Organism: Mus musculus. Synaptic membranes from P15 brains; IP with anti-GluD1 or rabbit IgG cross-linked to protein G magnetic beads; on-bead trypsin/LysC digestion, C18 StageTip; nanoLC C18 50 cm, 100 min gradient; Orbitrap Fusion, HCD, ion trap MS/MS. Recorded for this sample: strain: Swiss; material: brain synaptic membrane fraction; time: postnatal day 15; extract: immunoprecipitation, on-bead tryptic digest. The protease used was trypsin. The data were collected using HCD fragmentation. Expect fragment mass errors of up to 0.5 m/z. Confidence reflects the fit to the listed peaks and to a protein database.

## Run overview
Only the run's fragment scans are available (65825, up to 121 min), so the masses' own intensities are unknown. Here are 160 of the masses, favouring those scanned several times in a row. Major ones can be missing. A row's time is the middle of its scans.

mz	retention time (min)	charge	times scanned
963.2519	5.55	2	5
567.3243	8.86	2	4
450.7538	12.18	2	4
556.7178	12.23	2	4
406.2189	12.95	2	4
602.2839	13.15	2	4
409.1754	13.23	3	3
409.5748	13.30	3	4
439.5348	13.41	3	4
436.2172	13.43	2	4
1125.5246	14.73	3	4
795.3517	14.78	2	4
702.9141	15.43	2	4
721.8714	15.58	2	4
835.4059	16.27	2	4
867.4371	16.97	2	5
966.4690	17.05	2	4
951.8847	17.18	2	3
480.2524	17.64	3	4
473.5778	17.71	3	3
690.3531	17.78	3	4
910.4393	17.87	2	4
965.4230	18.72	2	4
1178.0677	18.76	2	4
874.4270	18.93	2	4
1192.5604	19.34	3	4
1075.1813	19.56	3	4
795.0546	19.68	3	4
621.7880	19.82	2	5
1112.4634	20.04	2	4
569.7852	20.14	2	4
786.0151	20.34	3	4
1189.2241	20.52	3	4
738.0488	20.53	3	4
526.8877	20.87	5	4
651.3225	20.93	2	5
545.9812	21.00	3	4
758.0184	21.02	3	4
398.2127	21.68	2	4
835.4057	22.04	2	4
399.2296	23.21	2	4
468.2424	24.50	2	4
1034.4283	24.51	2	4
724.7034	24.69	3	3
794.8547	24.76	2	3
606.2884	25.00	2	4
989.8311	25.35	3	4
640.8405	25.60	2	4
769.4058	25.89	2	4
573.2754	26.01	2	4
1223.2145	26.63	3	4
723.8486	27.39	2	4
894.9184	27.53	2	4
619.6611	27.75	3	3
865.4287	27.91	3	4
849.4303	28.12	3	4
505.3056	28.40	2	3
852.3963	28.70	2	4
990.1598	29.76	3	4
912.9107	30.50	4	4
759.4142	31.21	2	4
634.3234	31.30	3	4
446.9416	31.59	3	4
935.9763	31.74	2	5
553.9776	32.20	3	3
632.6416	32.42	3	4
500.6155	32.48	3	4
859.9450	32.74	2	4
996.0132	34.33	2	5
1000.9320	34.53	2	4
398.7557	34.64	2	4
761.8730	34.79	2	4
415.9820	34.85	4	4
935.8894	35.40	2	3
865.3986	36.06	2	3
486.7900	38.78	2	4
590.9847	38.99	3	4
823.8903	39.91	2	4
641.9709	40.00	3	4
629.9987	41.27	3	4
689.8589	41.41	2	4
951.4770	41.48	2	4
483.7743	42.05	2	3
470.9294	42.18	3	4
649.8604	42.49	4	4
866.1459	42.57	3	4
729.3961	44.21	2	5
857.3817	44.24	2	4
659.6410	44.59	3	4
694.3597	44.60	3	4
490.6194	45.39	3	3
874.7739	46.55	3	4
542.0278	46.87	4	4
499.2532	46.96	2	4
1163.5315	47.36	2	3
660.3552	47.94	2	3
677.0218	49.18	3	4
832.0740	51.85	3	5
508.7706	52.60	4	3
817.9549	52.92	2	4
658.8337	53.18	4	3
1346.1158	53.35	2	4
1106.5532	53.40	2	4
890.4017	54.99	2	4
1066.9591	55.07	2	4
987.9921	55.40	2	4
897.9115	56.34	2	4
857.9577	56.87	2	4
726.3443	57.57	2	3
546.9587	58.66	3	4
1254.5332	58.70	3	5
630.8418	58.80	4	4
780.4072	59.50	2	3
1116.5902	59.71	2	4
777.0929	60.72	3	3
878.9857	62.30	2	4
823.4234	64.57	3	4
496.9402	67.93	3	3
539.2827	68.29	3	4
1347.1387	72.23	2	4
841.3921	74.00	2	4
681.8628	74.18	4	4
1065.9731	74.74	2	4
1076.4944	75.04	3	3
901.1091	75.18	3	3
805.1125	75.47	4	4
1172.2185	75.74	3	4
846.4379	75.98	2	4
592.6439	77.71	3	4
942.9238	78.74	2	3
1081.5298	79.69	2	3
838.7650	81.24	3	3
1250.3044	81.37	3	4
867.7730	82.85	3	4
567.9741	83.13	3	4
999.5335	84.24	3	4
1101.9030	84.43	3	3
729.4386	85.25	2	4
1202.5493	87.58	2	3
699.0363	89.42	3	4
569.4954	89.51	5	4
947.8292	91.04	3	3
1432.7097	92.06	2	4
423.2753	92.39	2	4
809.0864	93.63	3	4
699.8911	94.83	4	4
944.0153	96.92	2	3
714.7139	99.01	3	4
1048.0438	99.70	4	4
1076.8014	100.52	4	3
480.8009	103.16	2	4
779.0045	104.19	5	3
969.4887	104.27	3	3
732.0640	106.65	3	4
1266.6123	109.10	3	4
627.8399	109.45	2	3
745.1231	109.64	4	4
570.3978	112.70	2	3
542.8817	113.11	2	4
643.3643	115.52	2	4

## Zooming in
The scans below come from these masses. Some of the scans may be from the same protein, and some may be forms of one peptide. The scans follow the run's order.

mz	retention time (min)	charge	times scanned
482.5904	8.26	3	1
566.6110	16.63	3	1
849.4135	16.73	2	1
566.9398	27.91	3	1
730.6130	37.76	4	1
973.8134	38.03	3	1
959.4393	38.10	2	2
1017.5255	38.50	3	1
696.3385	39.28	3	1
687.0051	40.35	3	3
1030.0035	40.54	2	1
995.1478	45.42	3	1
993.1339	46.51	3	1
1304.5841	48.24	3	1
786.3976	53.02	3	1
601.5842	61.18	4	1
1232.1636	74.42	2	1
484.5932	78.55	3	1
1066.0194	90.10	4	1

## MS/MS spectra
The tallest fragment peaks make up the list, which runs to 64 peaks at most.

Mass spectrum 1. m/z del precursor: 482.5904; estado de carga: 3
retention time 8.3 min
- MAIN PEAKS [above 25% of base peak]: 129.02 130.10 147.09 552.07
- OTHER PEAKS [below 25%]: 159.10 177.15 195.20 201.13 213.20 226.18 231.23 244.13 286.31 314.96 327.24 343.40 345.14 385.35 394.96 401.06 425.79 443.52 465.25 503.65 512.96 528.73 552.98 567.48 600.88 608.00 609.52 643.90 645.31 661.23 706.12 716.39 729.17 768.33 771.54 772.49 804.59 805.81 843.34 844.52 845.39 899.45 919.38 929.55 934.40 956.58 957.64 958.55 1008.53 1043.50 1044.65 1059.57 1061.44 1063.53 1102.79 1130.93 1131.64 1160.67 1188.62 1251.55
ID: ERDSRISQMPVK (confidence 98%)
From: BTB/POZ domain-containing protein KCTD5 (Kctd5, Q8VC57)
Annotated peaks: y1-H2O+ (129.02), y1+ (147.09), b3++ (201.13), b2+ (286.31), y6++ (345.14), b3+ (401.06), b9++ (552.07), b10++ (600.88), b7+ (844.52), b7+ 13C (845.39), y8+ (958.55), y10+ (1160.67)

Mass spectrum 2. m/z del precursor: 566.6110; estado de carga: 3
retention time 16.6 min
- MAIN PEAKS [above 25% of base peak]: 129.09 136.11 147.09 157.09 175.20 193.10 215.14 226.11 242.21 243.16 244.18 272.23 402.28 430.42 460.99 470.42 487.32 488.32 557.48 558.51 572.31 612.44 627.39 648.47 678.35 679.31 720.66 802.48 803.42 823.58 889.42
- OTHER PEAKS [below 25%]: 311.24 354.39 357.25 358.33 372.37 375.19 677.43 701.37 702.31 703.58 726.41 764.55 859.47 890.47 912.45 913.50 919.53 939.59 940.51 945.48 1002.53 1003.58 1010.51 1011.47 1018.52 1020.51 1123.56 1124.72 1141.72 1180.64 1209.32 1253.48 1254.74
ID: NGSSGDGIAHTEGILNR (confidence 99%)
From: Phospholipid phosphatase-related protein type 4 (Plppr4, Q7TME0)
Annotated peaks: y1-H2O+ (157.09), y1+ (175.20), b3-NH3+ (242.21), y2-NH3+ (272.23), a5+ or y10+++ (375.19), y3+ (402.28), y8++ (470.42), y5+ (572.31), y12++ (648.47), y6+ (701.37), y14++ (720.66), y7+ (802.48), y8+ (939.59), y8+ 13C (940.51), y9+ (1010.51), y10+ (1123.56), y11+ (1180.64)

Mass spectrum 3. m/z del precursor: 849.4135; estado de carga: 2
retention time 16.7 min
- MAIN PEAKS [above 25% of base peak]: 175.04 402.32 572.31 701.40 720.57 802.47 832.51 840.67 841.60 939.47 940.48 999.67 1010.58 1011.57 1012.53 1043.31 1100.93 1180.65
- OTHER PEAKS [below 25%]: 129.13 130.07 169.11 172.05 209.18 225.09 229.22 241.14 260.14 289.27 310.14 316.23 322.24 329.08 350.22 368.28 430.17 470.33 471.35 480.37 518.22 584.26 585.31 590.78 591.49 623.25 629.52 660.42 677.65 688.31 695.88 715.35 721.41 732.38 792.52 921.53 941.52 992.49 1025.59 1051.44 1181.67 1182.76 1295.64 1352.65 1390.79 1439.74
Same neutral mass as scan 2, at another charge and at about the same time. Shared peaks include that scan's y5+, y6+, y7+, y8+, y8++, y9+, y11+ and y14++.
ID: NGSSGDGIAHTEGILNR (confidence 99%)
From: Phospholipid phosphatase-related protein type 4 (Plppr4, Q7TME0)
Annotated peaks: b2+ (172.05), y1+ (175.04), b3-H2O+ (241.14), y2+ (289.27), b4-NH3+ (329.08), y3+ (402.32), y8++ (470.33), b6+ (518.22), y5+ (572.31), y11++ (590.78), b8+ (688.31), y6+ (701.40), y14++ (720.57), y16++ (792.52), y7+ (802.47), prec-H2O++ (840.67), y8-H2O+ (921.53), y8+ (939.47), y8+ 13C (940.48), y9-H2O+ (992.49), y9+ (1010.58), y9+ 13C (1011.57), y11+ (1180.65), y11+ 13C (1181.67), y12+ (1295.64), y13+ (1352.65), y14+ (1439.74)

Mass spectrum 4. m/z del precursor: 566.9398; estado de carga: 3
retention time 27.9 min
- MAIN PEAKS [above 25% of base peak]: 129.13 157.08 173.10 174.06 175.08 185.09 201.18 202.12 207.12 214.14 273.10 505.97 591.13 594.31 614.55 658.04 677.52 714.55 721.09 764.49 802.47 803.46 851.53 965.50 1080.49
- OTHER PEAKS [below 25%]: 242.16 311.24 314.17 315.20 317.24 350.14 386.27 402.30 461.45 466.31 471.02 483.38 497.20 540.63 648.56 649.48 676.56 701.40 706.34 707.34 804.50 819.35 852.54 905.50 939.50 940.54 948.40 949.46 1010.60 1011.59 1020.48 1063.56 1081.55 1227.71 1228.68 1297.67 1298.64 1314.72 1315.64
Relative to scan 3, the neutral mass is about 0.99 Da heavier. The peaks in common include scan 3's y3+, y6+, y7+, y8+, y9+ and y11++.
ID: N(+0.98)GSSGDGIAHTEGILNR (confidence 80%); alternatively NGSSGDGIAHTEGILN(+0.98)R (confidence 5%)
Positional isomers that this scan does not fully resolve.
From: Phospholipid phosphatase-related protein type 4 (Plppr4, Q7TME0)
Annotated peaks (first sequence): y1-H2O+ (157.08), b2+ (173.10), b3-H2O+ (242.16), y8+++ (314.17), b5-H2O+ (386.27), y3+ (402.30), y8-H2O++ (461.45), y9++ (505.97), y11++ (591.13), y12++ (648.56), b14++ (649.48), y6+ (701.40), y7+ (802.47), y8+ (939.50), y9+ (1010.60), b14+ (1297.67), b14+ 13C (1298.64)

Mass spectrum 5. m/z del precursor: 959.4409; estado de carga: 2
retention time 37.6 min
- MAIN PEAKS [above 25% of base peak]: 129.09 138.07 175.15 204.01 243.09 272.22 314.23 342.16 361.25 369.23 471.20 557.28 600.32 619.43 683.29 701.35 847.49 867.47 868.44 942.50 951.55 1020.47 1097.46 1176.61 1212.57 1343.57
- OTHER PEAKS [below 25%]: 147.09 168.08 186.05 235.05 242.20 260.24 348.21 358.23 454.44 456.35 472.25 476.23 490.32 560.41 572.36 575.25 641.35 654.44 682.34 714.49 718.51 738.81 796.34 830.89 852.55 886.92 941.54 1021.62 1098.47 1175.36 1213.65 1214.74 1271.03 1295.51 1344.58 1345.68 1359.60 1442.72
ID: M(+15.99)SLQVMDTEPEGQSPPR (confidence 99%)
From: Phospholipid phosphatase-related protein type 4 (Plppr4, Q7TME0)
Annotated peaks: y1+ (175.15), b2+ (235.05), y2+ (272.22), b3+ (348.21), y3+ (369.23), y4+ (456.35), b4+ (476.23), b5-H2O+ (557.28), b5+ (575.25), y6+ (641.35), y8+ (867.47), y8+ 13C (868.44), y10+ (1097.46), y10+ 13C (1098.47), y11+ (1212.57), y11+ 13C (1213.65), y12+ (1343.57), y12+ 13C (1344.58), y13+ (1442.72)

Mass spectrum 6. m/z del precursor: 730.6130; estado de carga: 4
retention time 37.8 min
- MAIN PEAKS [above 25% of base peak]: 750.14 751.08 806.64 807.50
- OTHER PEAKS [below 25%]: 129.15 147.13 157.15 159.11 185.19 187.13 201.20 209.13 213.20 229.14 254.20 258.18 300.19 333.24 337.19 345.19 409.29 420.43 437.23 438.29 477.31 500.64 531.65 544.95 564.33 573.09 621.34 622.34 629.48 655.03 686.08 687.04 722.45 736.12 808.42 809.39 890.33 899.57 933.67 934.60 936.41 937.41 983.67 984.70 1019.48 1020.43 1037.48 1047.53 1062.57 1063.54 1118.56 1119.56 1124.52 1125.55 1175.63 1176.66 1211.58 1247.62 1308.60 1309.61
ID: VEAHPENNRPIIQIPSSTEGEGSGSWK (confidence 99%)
From: Phospholipid phosphatase-related protein type 4 (Plppr4, Q7TME0)
Annotated peaks: y1-H2O+ (129.15), y1+ (147.13), immonium W (159.11), a2+ (201.20), b2+ (229.14), b3+ (300.19), y2+ (333.24), b4+ (437.23), b4+ 13C (438.29), y4+ (477.31), y5+ (564.33), y6+ (621.34), b11++ (629.48), y13++ (655.03), b12++ (686.08), b13++ (750.14), b14++ (806.64), y8+ (807.50), y8+ 13C (808.42), y9+ (936.41), b18-H2O++ (983.67), y10-H2O+ or a9+ (1019.48), y10+ (1037.48), b9+ (1047.53), y11+ (1124.52), y12+ (1211.58), y13+ (1308.60), y13+ 13C (1309.61)

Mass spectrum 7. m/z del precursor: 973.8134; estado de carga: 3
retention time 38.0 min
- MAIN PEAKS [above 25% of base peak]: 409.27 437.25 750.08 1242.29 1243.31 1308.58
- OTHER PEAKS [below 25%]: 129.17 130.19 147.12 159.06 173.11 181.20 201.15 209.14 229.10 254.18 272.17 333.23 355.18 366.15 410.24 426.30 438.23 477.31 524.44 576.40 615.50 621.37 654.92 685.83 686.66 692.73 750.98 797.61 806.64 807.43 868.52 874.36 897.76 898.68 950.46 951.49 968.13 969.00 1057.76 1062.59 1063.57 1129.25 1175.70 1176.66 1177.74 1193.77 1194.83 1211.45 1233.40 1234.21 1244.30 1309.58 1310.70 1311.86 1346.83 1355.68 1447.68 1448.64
The same neutral mass as scan 6, in a different charge state and at about the same time. Recurring here: that scan's y1+, y2+, y4+, y6+, y8+, y12+, y13+ and y13++.
ID: VEAHPENNRPIIQIPSSTEGEGSGSWK (confidence 99%)
From: Phospholipid phosphatase-related protein type 4 (Plppr4, Q7TME0)
Annotated peaks: y1-H2O+ (129.17), y1+ (147.12), immonium W (159.06), a2+ (201.15), b2+ (229.10), a3+ (272.17), y2+ (333.23), a4+ (409.27), b4+ (437.25), b4+ 13C (438.23), y4+ (477.31), b9++ (524.44), y6+ (621.37), y13++ (654.92), b12++ (685.83), b13++ (750.08), b14-H2O++ (797.61), b14++ (806.64), y8+ (807.43), b8-NH3+ or y24+++ (874.36), b16++ (898.68), prec-H2O+++ (968.13), y21++ (1129.25), y22++ (1193.77), y12+ (1211.45), y23++ (1242.29), y13+ (1308.58), y13+ 13C (1309.58)

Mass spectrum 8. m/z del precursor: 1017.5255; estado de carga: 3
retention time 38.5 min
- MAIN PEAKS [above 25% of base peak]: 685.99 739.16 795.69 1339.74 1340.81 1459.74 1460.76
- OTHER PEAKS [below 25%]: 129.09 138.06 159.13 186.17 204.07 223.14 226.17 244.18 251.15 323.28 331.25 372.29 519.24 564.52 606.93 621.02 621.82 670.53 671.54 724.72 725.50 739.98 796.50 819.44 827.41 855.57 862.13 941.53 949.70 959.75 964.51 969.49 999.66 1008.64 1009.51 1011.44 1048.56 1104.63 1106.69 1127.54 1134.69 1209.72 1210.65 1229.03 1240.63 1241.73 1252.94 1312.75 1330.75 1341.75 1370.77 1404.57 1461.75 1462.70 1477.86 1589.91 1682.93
ID: VSIQSRPGSSQLVHIPEETQENISTSPK as its M+2 isotope (confidence 90%)
From: Phospholipid phosphatase-related protein type 4 (Plppr4, Q7TME0)
Annotated peaks: y1-H2O+ (129.09), a2+ (159.13), y2-H2O+ (226.17), y2+ (244.18), y3+ (331.25), y5+ (519.24), b11++ (564.52), b12++ (621.02), b13++ (670.53), b14++ (739.16), b15++ (795.69), y15++ (855.57), b10+ (999.66), y10+ (1104.63), b11+ (1127.54), b12+ (1240.63), b12+ 13C (1241.73), b13+ (1339.74), b13+ 13C (1340.81), y13+ (1459.74), y13+ 13C (1460.76), b15+ (1589.91)

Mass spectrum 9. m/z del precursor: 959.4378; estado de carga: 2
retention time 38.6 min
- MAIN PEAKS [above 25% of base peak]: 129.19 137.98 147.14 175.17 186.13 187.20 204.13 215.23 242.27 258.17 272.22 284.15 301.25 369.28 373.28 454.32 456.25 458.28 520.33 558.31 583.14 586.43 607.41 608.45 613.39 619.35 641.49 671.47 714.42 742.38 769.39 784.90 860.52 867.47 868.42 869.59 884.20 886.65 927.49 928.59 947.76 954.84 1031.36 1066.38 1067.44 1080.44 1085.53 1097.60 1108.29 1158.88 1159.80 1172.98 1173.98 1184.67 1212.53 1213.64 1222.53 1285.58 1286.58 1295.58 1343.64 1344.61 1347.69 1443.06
Same precursor as scan 5. Recurring here: scan 5's y2+, y3+, y4+, y6+, y8+, y10+, y11+ and y12+.
ID: M(+15.99)SLQVMDTEPEGQSPPR (confidence 95%)
From: Phospholipid phosphatase-related protein type 4 (Plppr4, Q7TME0)
Annotated peaks: y1+ (175.17), y2+ (272.22), y3+ (369.28), y4+ (456.25), b4-H2O+ (458.28), b5-NH3+ (558.31), y6+ (641.49), y8+ (867.47), y8+ 13C (868.42), y10+ (1097.60), y11+ (1212.53), y11+ 13C (1213.64), y12+ (1343.64), y12+ 13C (1344.61)

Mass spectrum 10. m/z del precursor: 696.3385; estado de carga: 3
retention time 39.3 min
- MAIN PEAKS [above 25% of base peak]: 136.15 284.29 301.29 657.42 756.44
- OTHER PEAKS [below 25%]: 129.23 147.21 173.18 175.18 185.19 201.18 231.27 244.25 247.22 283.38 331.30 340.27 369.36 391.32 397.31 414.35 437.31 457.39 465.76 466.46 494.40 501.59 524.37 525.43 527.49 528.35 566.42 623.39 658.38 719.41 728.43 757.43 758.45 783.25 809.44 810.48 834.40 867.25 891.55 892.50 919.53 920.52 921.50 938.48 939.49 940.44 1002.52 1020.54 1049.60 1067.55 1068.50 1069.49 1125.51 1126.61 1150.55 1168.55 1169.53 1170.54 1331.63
ID: RGGVSAEVYTEEDAVSYVR (confidence 99%)
From: cAMP-dependent protein kinase type I-beta regulatory subunit (Prkar1b, P12849)
Annotated peaks: a1+ (129.23), immonium Y (136.15), y1+ (175.18), y3+ (437.31), b5+ (457.39), y4+ (524.37), y4+ 13C (525.43), b6+ (528.35), y5+ (623.39), b7+ (657.42), b7+ 13C (658.38), a8+ (728.43), b8+ (756.44), b8+ 13C (757.43), y7+ (809.44), y7+ 13C (810.48), b9+ (919.53), y8+ (938.48), y8+ 13C (939.49), b10-H2O+ (1002.52), b10+ (1020.54), y9+ (1067.55), y9+ 13C (1068.50), y10-H2O+ (1150.55), y10+ (1168.55), y10+ 13C (1169.53), y11+ (1331.63)

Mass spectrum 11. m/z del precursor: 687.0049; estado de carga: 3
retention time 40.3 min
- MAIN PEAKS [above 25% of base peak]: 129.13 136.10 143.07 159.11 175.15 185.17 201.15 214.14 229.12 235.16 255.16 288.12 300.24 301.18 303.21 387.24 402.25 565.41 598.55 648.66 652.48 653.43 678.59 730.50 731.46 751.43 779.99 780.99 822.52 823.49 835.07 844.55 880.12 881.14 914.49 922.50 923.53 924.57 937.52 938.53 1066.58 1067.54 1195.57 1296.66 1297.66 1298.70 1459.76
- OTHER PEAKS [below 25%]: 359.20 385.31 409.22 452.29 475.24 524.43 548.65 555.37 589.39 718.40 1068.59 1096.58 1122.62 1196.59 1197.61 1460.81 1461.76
ID: GGVSAEVYTEEDAVSYVRK (confidence 99%)
From: cAMP-dependent protein kinase type I-beta regulatory subunit (Prkar1b, P12849)
Annotated peaks: y1-H2O+ (129.13), immonium Y (136.10), b3+ (214.14), y2+ (303.21), y3-NH3+ (385.31), y3+ (402.25), y4+ (565.41), y10-H2O++ (589.39), y10++ (598.55), y5+ (652.48), y5+ 13C (653.43), y12++ (730.50), y6+ (751.43), y13++ (779.99), y7+ (822.52), y14++ (844.55), y15++ (880.12), y16++ (923.53), y8+ (937.52), y8+ 13C (938.53), y9+ (1066.58), y9+ 13C (1067.54), b11+ (1122.62), y10+ (1195.57), y10+ 13C (1196.59), y11+ (1296.66), y11+ 13C (1297.66), y12+ (1459.76), y12+ 13C (1460.81)

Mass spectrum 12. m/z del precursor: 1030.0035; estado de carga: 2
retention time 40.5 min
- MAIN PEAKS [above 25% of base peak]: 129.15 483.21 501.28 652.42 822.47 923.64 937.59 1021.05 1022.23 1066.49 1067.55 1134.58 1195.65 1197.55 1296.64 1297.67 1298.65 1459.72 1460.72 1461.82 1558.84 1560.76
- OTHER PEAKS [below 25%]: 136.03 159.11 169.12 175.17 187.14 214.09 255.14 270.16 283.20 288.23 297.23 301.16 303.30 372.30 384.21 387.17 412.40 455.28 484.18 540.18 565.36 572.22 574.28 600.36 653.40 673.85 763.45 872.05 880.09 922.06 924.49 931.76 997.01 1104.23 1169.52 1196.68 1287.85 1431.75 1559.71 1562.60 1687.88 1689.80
The same neutral mass as scan 11, in a different charge state and at about the same time. The peaks in common include scan 11's y7+, y8+, y9+, y10+, y11+, y12+, y15++ and y16++.
ID: GGVSAEVYTEEDAVSYVRK (confidence 99%)
From: cAMP-dependent protein kinase type I-beta regulatory subunit (Prkar1b, P12849)
Annotated peaks: y1-H2O+ (129.15), immonium Y (136.03), b3+ (214.09), b4-H2O+ (283.20), b4+ (301.16), y2+ (303.30), b5+ (372.30), b6-H2O+ (483.21), b6+ (501.28), y4+ (565.36), b7+ (600.36), y5+ (652.42), y5+ 13C (653.40), b8+ (763.45), y7+ (822.47), y15++ (880.09), y16++ (923.64), y8+ (937.59), prec-H2O++ (1021.05), y9+ (1066.49), y9+ 13C (1067.55), y10+ (1195.65), y10+ 13C (1196.68), y11+ (1296.64), y11+ 13C (1297.67), y12+ (1459.72), y12+ 13C (1460.72), y13+ (1558.84), y13+ 13C (1559.71), y14+ (1687.88)

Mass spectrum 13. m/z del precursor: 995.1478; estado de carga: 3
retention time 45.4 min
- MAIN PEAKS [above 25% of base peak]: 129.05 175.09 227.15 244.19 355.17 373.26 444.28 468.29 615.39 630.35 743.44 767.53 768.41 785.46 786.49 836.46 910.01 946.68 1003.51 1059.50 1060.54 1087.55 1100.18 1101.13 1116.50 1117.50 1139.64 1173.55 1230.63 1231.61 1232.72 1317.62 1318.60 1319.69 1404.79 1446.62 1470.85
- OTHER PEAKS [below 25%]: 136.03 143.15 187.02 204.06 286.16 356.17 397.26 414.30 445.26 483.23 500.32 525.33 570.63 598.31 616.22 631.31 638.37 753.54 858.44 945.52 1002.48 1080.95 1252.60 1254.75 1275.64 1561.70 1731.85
ID: GIDKTNGVPEQIGLDESGGGGGSDLGEAPTR (confidence 99%)
From: Cyclin-dependent kinase 16 (Cdk16, Q04735)
Annotated peaks: a2+ (143.15), y1+ (175.09), b3+ (286.16), y3+ (373.26), b4-NH3+ (397.26), b4+ (414.30), y4+ (444.28), y4+ 13C (445.26), b11++ (570.63), y6+ (630.35), y6+ 13C (631.31), y7+ (743.44), b8-NH3+ (768.41), b8+ (785.46), b8+ 13C (786.49), y8+ (858.44), y9+ (945.52), y10+ (1002.48), y11+ (1059.50), y23++ (1100.18), y12+ (1116.50), b11+ (1139.64), y13+ (1173.55), y14+ (1230.63), y14+ 13C (1231.61), b12+ (1252.60), y15+ (1317.62), y15+ 13C (1318.60), b14-H2O+ (1404.79), y16+ (1446.62), y17+ (1561.70), y19+ (1731.85)

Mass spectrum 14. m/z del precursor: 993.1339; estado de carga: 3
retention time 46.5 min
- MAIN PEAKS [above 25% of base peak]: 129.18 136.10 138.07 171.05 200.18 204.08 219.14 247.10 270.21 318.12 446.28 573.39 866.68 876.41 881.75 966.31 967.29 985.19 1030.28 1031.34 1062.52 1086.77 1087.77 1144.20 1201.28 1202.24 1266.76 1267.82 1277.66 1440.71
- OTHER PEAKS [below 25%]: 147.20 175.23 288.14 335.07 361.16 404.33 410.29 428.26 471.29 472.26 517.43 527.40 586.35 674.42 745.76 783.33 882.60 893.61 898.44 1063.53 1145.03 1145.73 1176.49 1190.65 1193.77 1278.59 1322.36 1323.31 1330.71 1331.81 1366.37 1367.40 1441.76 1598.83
ID: DMAQMNDLQAQIEESNKEKQELQEK (confidence 99%)
From: Unconventional myosin-XVIIIa (Myo18a, Q9JMH9)
Annotated peaks: y1-H2O+ (129.18), y1+ (147.20), a2+ (219.14), b2+ (247.10), b3+ (318.12), y3+ (404.33), b4-H2O+ (428.26), b4+ (446.28), y4+ (517.43), y12++ (745.76), y14++ (866.68), y16++ (966.31), y17++ (1030.28), y18++ (1086.77), y19++ (1144.20), y20++ (1201.28), y21++ (1266.76), y22++ (1330.71), y23++ (1366.37)

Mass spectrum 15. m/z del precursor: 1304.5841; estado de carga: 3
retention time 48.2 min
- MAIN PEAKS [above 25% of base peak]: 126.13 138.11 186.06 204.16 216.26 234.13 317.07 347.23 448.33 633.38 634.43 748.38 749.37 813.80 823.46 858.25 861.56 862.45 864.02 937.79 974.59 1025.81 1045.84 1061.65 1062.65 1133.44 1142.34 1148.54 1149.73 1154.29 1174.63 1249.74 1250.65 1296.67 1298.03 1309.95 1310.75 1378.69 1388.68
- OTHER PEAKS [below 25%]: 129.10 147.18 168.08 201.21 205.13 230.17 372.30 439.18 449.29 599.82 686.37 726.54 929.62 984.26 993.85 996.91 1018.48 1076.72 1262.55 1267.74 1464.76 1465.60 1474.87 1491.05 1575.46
ID: DSNMPDSRDDQQQGASLGTSQDNSQTSSLIDGQTLSK (confidence 99%)
From: Long-chain-fatty-acid--CoA ligase ACSBG1 (Acsbg1, Q99PU5)
Annotated peaks: y1-H2O+ (129.10), y1+ (147.18), y2+ (234.13), b3+ (317.07), y3+ (347.23), y4+ (448.33), y4+ 13C (449.29), y6+ (633.38), y6+ 13C (634.43), y7+ (748.38), y7+ 13C (749.37), b15++ (823.46), y8+ (861.56), y8+ 13C (862.45), y9+ (974.59), b9+ (1018.48), b20++ (1045.84), y10+ (1061.65), y10+ 13C (1062.65), b10+ (1133.44), y11+ (1148.54), y12+ (1249.74), y12+ 13C (1250.65), y25++ (1262.55), y14+ (1464.76), y14+ 13C (1465.60)

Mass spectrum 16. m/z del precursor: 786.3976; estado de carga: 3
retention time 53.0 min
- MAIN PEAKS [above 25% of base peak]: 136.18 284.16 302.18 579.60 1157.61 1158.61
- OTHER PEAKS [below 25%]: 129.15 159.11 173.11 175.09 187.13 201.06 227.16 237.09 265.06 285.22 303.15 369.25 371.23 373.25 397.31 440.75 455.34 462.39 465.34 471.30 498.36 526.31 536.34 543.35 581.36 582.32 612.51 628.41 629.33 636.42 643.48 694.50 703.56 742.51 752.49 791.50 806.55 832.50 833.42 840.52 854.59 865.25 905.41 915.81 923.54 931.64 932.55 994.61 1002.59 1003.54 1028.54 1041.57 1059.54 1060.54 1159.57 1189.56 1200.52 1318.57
ID: NRILDEVTVEEDSYLAHPTR (confidence 99%)
From: Pleckstrin homology domain-containing family O member 1 (Plekho1, Q9JIY0)
Annotated peaks: immonium Y (136.18), y1+ (175.09), y3++ (187.13), b6++ (371.23), y3+ (373.25), b8++ (471.30), y5+ (581.36), b5+ (612.51), y6+ (694.50), b14++ (832.50), b7+ (840.52), b8-H2O+ (923.54), y9+ (1059.54)

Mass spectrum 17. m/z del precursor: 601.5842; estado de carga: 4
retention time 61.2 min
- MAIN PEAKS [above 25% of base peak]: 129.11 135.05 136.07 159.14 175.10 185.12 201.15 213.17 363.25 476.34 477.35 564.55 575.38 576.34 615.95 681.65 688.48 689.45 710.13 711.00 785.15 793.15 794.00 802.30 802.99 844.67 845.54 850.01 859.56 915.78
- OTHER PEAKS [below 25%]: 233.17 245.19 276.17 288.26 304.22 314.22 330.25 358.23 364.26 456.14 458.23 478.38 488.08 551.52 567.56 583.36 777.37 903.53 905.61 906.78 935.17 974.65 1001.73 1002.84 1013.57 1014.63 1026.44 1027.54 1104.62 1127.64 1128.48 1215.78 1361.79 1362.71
ID: QRYGASLLHTYAGPSLLVLSTR (confidence 99%)
From: Unconventional myosin-XVIIIa (Myo18a, Q9JMH9)
Annotated peaks: immonium Y (136.07), y1+ (175.10), y2+ (276.17), y5++ (288.26), y3+ (363.25), y3+ 13C (364.26), y4-H2O+ (458.23), y4+ (476.34), y4+ 13C (477.35), b10++ (564.55), y5+ (575.38), b12++ (681.65), y6+ (688.48), b13++ (710.13), b15-H2O++ (793.15), b15++ (802.30), y17-H2O++ (905.61), b9+ (1026.44), b10+ (1127.64), b12+ (1361.79)

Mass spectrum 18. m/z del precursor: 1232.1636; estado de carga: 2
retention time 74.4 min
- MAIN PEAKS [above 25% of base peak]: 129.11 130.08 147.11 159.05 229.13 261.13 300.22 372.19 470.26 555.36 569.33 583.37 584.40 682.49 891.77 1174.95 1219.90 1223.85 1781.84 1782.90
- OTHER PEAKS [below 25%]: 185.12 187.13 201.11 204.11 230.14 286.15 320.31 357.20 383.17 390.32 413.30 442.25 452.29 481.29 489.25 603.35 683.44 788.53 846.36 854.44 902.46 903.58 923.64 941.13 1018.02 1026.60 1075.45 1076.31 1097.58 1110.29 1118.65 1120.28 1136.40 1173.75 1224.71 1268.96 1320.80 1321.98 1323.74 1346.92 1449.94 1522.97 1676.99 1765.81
ID: DLALGLVPGDRLVEINGQNVENK (confidence 99%)
From: Unconventional myosin-XVIIIa (Myo18a, Q9JMH9)
Annotated peaks: y1-H2O+ (129.11), y1+ (147.11), a2+ (201.11), b2+ (229.13), y2+ (261.13), b3+ (300.22), y3-H2O+ (372.19), y3+ (390.32), b4+ (413.30), a5+ (442.25), b5-H2O+ (452.29), b5+ (470.26), y4+ (489.25), a6+ (555.36), b6+ (583.37), b6+ 13C (584.40), y5+ (603.35), b7+ (682.49), b7+ 13C (683.44), y7+ (788.53), y16++ (891.77), y8+ (902.46), y17++ (941.13), y22++ (1174.95), y16+ (1781.84), y16+ 13C (1782.90)

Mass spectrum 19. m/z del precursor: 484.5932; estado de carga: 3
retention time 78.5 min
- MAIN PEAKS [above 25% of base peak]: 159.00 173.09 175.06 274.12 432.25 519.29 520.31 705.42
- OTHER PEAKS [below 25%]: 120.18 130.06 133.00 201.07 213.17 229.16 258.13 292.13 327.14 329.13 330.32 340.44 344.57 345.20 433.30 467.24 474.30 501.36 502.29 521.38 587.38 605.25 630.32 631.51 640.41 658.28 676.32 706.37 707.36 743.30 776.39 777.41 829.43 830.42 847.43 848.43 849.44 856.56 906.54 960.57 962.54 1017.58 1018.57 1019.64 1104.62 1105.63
ID: SIFSGIAAWSSVAR (confidence 99%)
From: Metadherin (Mtdh, F6ZSG0)
Annotated peaks: immonium F (120.18), immonium W (159.00), a2+ (173.09), y1+ (175.06), b2+ (201.07), y2-NH3+ (229.16), y3-H2O+ (327.14), y3+ (345.20), y4+ (432.25), y4+ 13C (433.30), b9++ (467.24), b5-H2O+ (474.30), y5-H2O+ (501.36), y5+ (519.29), y5+ 13C (520.31), b6-H2O+ (587.38), b6+ (605.25), b13-H2O++ (630.32), b7-H2O+ (658.28), b7+ (676.32), y6+ (705.42), y7+ (776.39), y8-H2O+ (829.43), y8+ (847.43), y9+ (960.57), y10+ (1017.58), y11+ (1104.62)

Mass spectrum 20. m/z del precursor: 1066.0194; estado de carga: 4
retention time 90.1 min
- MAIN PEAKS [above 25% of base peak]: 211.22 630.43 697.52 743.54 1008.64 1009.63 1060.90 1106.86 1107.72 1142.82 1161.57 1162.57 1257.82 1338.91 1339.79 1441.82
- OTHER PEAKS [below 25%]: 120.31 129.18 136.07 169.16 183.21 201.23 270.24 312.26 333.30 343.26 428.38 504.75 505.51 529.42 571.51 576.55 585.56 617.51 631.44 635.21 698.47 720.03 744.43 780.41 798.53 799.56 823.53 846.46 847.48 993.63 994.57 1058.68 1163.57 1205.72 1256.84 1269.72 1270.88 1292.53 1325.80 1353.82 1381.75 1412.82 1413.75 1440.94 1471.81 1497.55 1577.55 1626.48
ID: ISGLGGMKPNTLVLGFYDDAPPQDHFLTDPAFSEPAEGTR (confidence 90%)
From: Solute carrier family 12 member 9 (Slc12a9, Q99MR3)
Annotated peaks: immonium F (120.31), immonium Y (136.07), b2-H2O+ (183.21), b2+ (201.23), y3+ (333.30), a4+ (343.26), b5+ (428.38), b12++ (585.56), y6+ (630.43), b13++ (635.21), b15++ (720.03), b9-H2O+ (823.53), y8+ (846.46), y9+ (993.63), y20++ (1106.86), y11+ (1161.57), y11+ 13C (1162.57), y24++ (1338.91), a14+ (1353.82), b14+ (1381.75), y26++ (1440.94), y27++ (1497.55)

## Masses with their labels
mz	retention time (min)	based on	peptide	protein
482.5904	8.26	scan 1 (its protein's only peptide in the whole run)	ERDSRISQMPVK	Kctd5 (rests on one peptide)
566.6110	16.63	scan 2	NGSSGDGIAHTEGILNR	Plppr4
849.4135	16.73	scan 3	NGSSGDGIAHTEGILNR	Plppr4
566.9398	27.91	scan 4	N(+0.98)GSSGDGIAHTEGILNR (site uncertain)	Plppr4
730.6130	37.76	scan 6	VEAHPENNRPIIQIPSSTEGEGSGSWK	Plppr4
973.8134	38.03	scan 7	VEAHPENNRPIIQIPSSTEGEGSGSWK	Plppr4
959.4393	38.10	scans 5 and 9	M(+15.99)SLQVMDTEPEGQSPPR	Plppr4
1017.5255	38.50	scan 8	VSIQSRPGSSQLVHIPEETQENISTSPK as its M+2 isotope	Plppr4
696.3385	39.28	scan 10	RGGVSAEVYTEEDAVSYVR	Prkar1b
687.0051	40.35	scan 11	GGVSAEVYTEEDAVSYVRK	Prkar1b
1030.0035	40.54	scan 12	GGVSAEVYTEEDAVSYVRK	Prkar1b
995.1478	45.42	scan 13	GIDKTNGVPEQIGLDESGGGGGSDLGEAPTR	Cdk16
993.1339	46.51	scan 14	DMAQMNDLQAQIEESNKEKQELQEK	Myo18a
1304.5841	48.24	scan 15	DSNMPDSRDDQQQGASLGTSQDNSQTSSLIDGQTLSK	Acsbg1
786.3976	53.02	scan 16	NRILDEVTVEEDSYLAHPTR	Plekho1
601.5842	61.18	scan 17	QRYGASLLHTYAGPSLLVLSTR	Myo18a
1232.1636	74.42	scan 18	DLALGLVPGDRLVEINGQNVENK	Myo18a
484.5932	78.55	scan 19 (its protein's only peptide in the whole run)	SIFSGIAAWSSVAR	Mtdh (rests on one peptide)
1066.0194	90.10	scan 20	ISGLGGMKPNTLVLGFYDDAPPQDHFLTDPAFSEPAEGTR	Slc12a9

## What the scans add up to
- Scans 2, 3, 4, 5, 6, 7, 8 and 9: 4 peptides of Phospholipid phosphatase-related protein type 4 (Plppr4, Q7TME0). These scans cover residues 363-379, 461-477, 524-551 and 625-651 of its 766 residues.
- Scans 10, 11 and 12: 2 peptides of cAMP-dependent protein kinase type I-beta regulatory subunit (Prkar1b, P12849). These scans cover residues 97-116 of its 381 residues.
- Scans 14, 17 and 18: 3 peptides of Unconventional myosin-XVIIIa (Myo18a, Q9JMH9). These scans cover residues 265-287, 427-448 and 1768-1792 of its 2050 residues.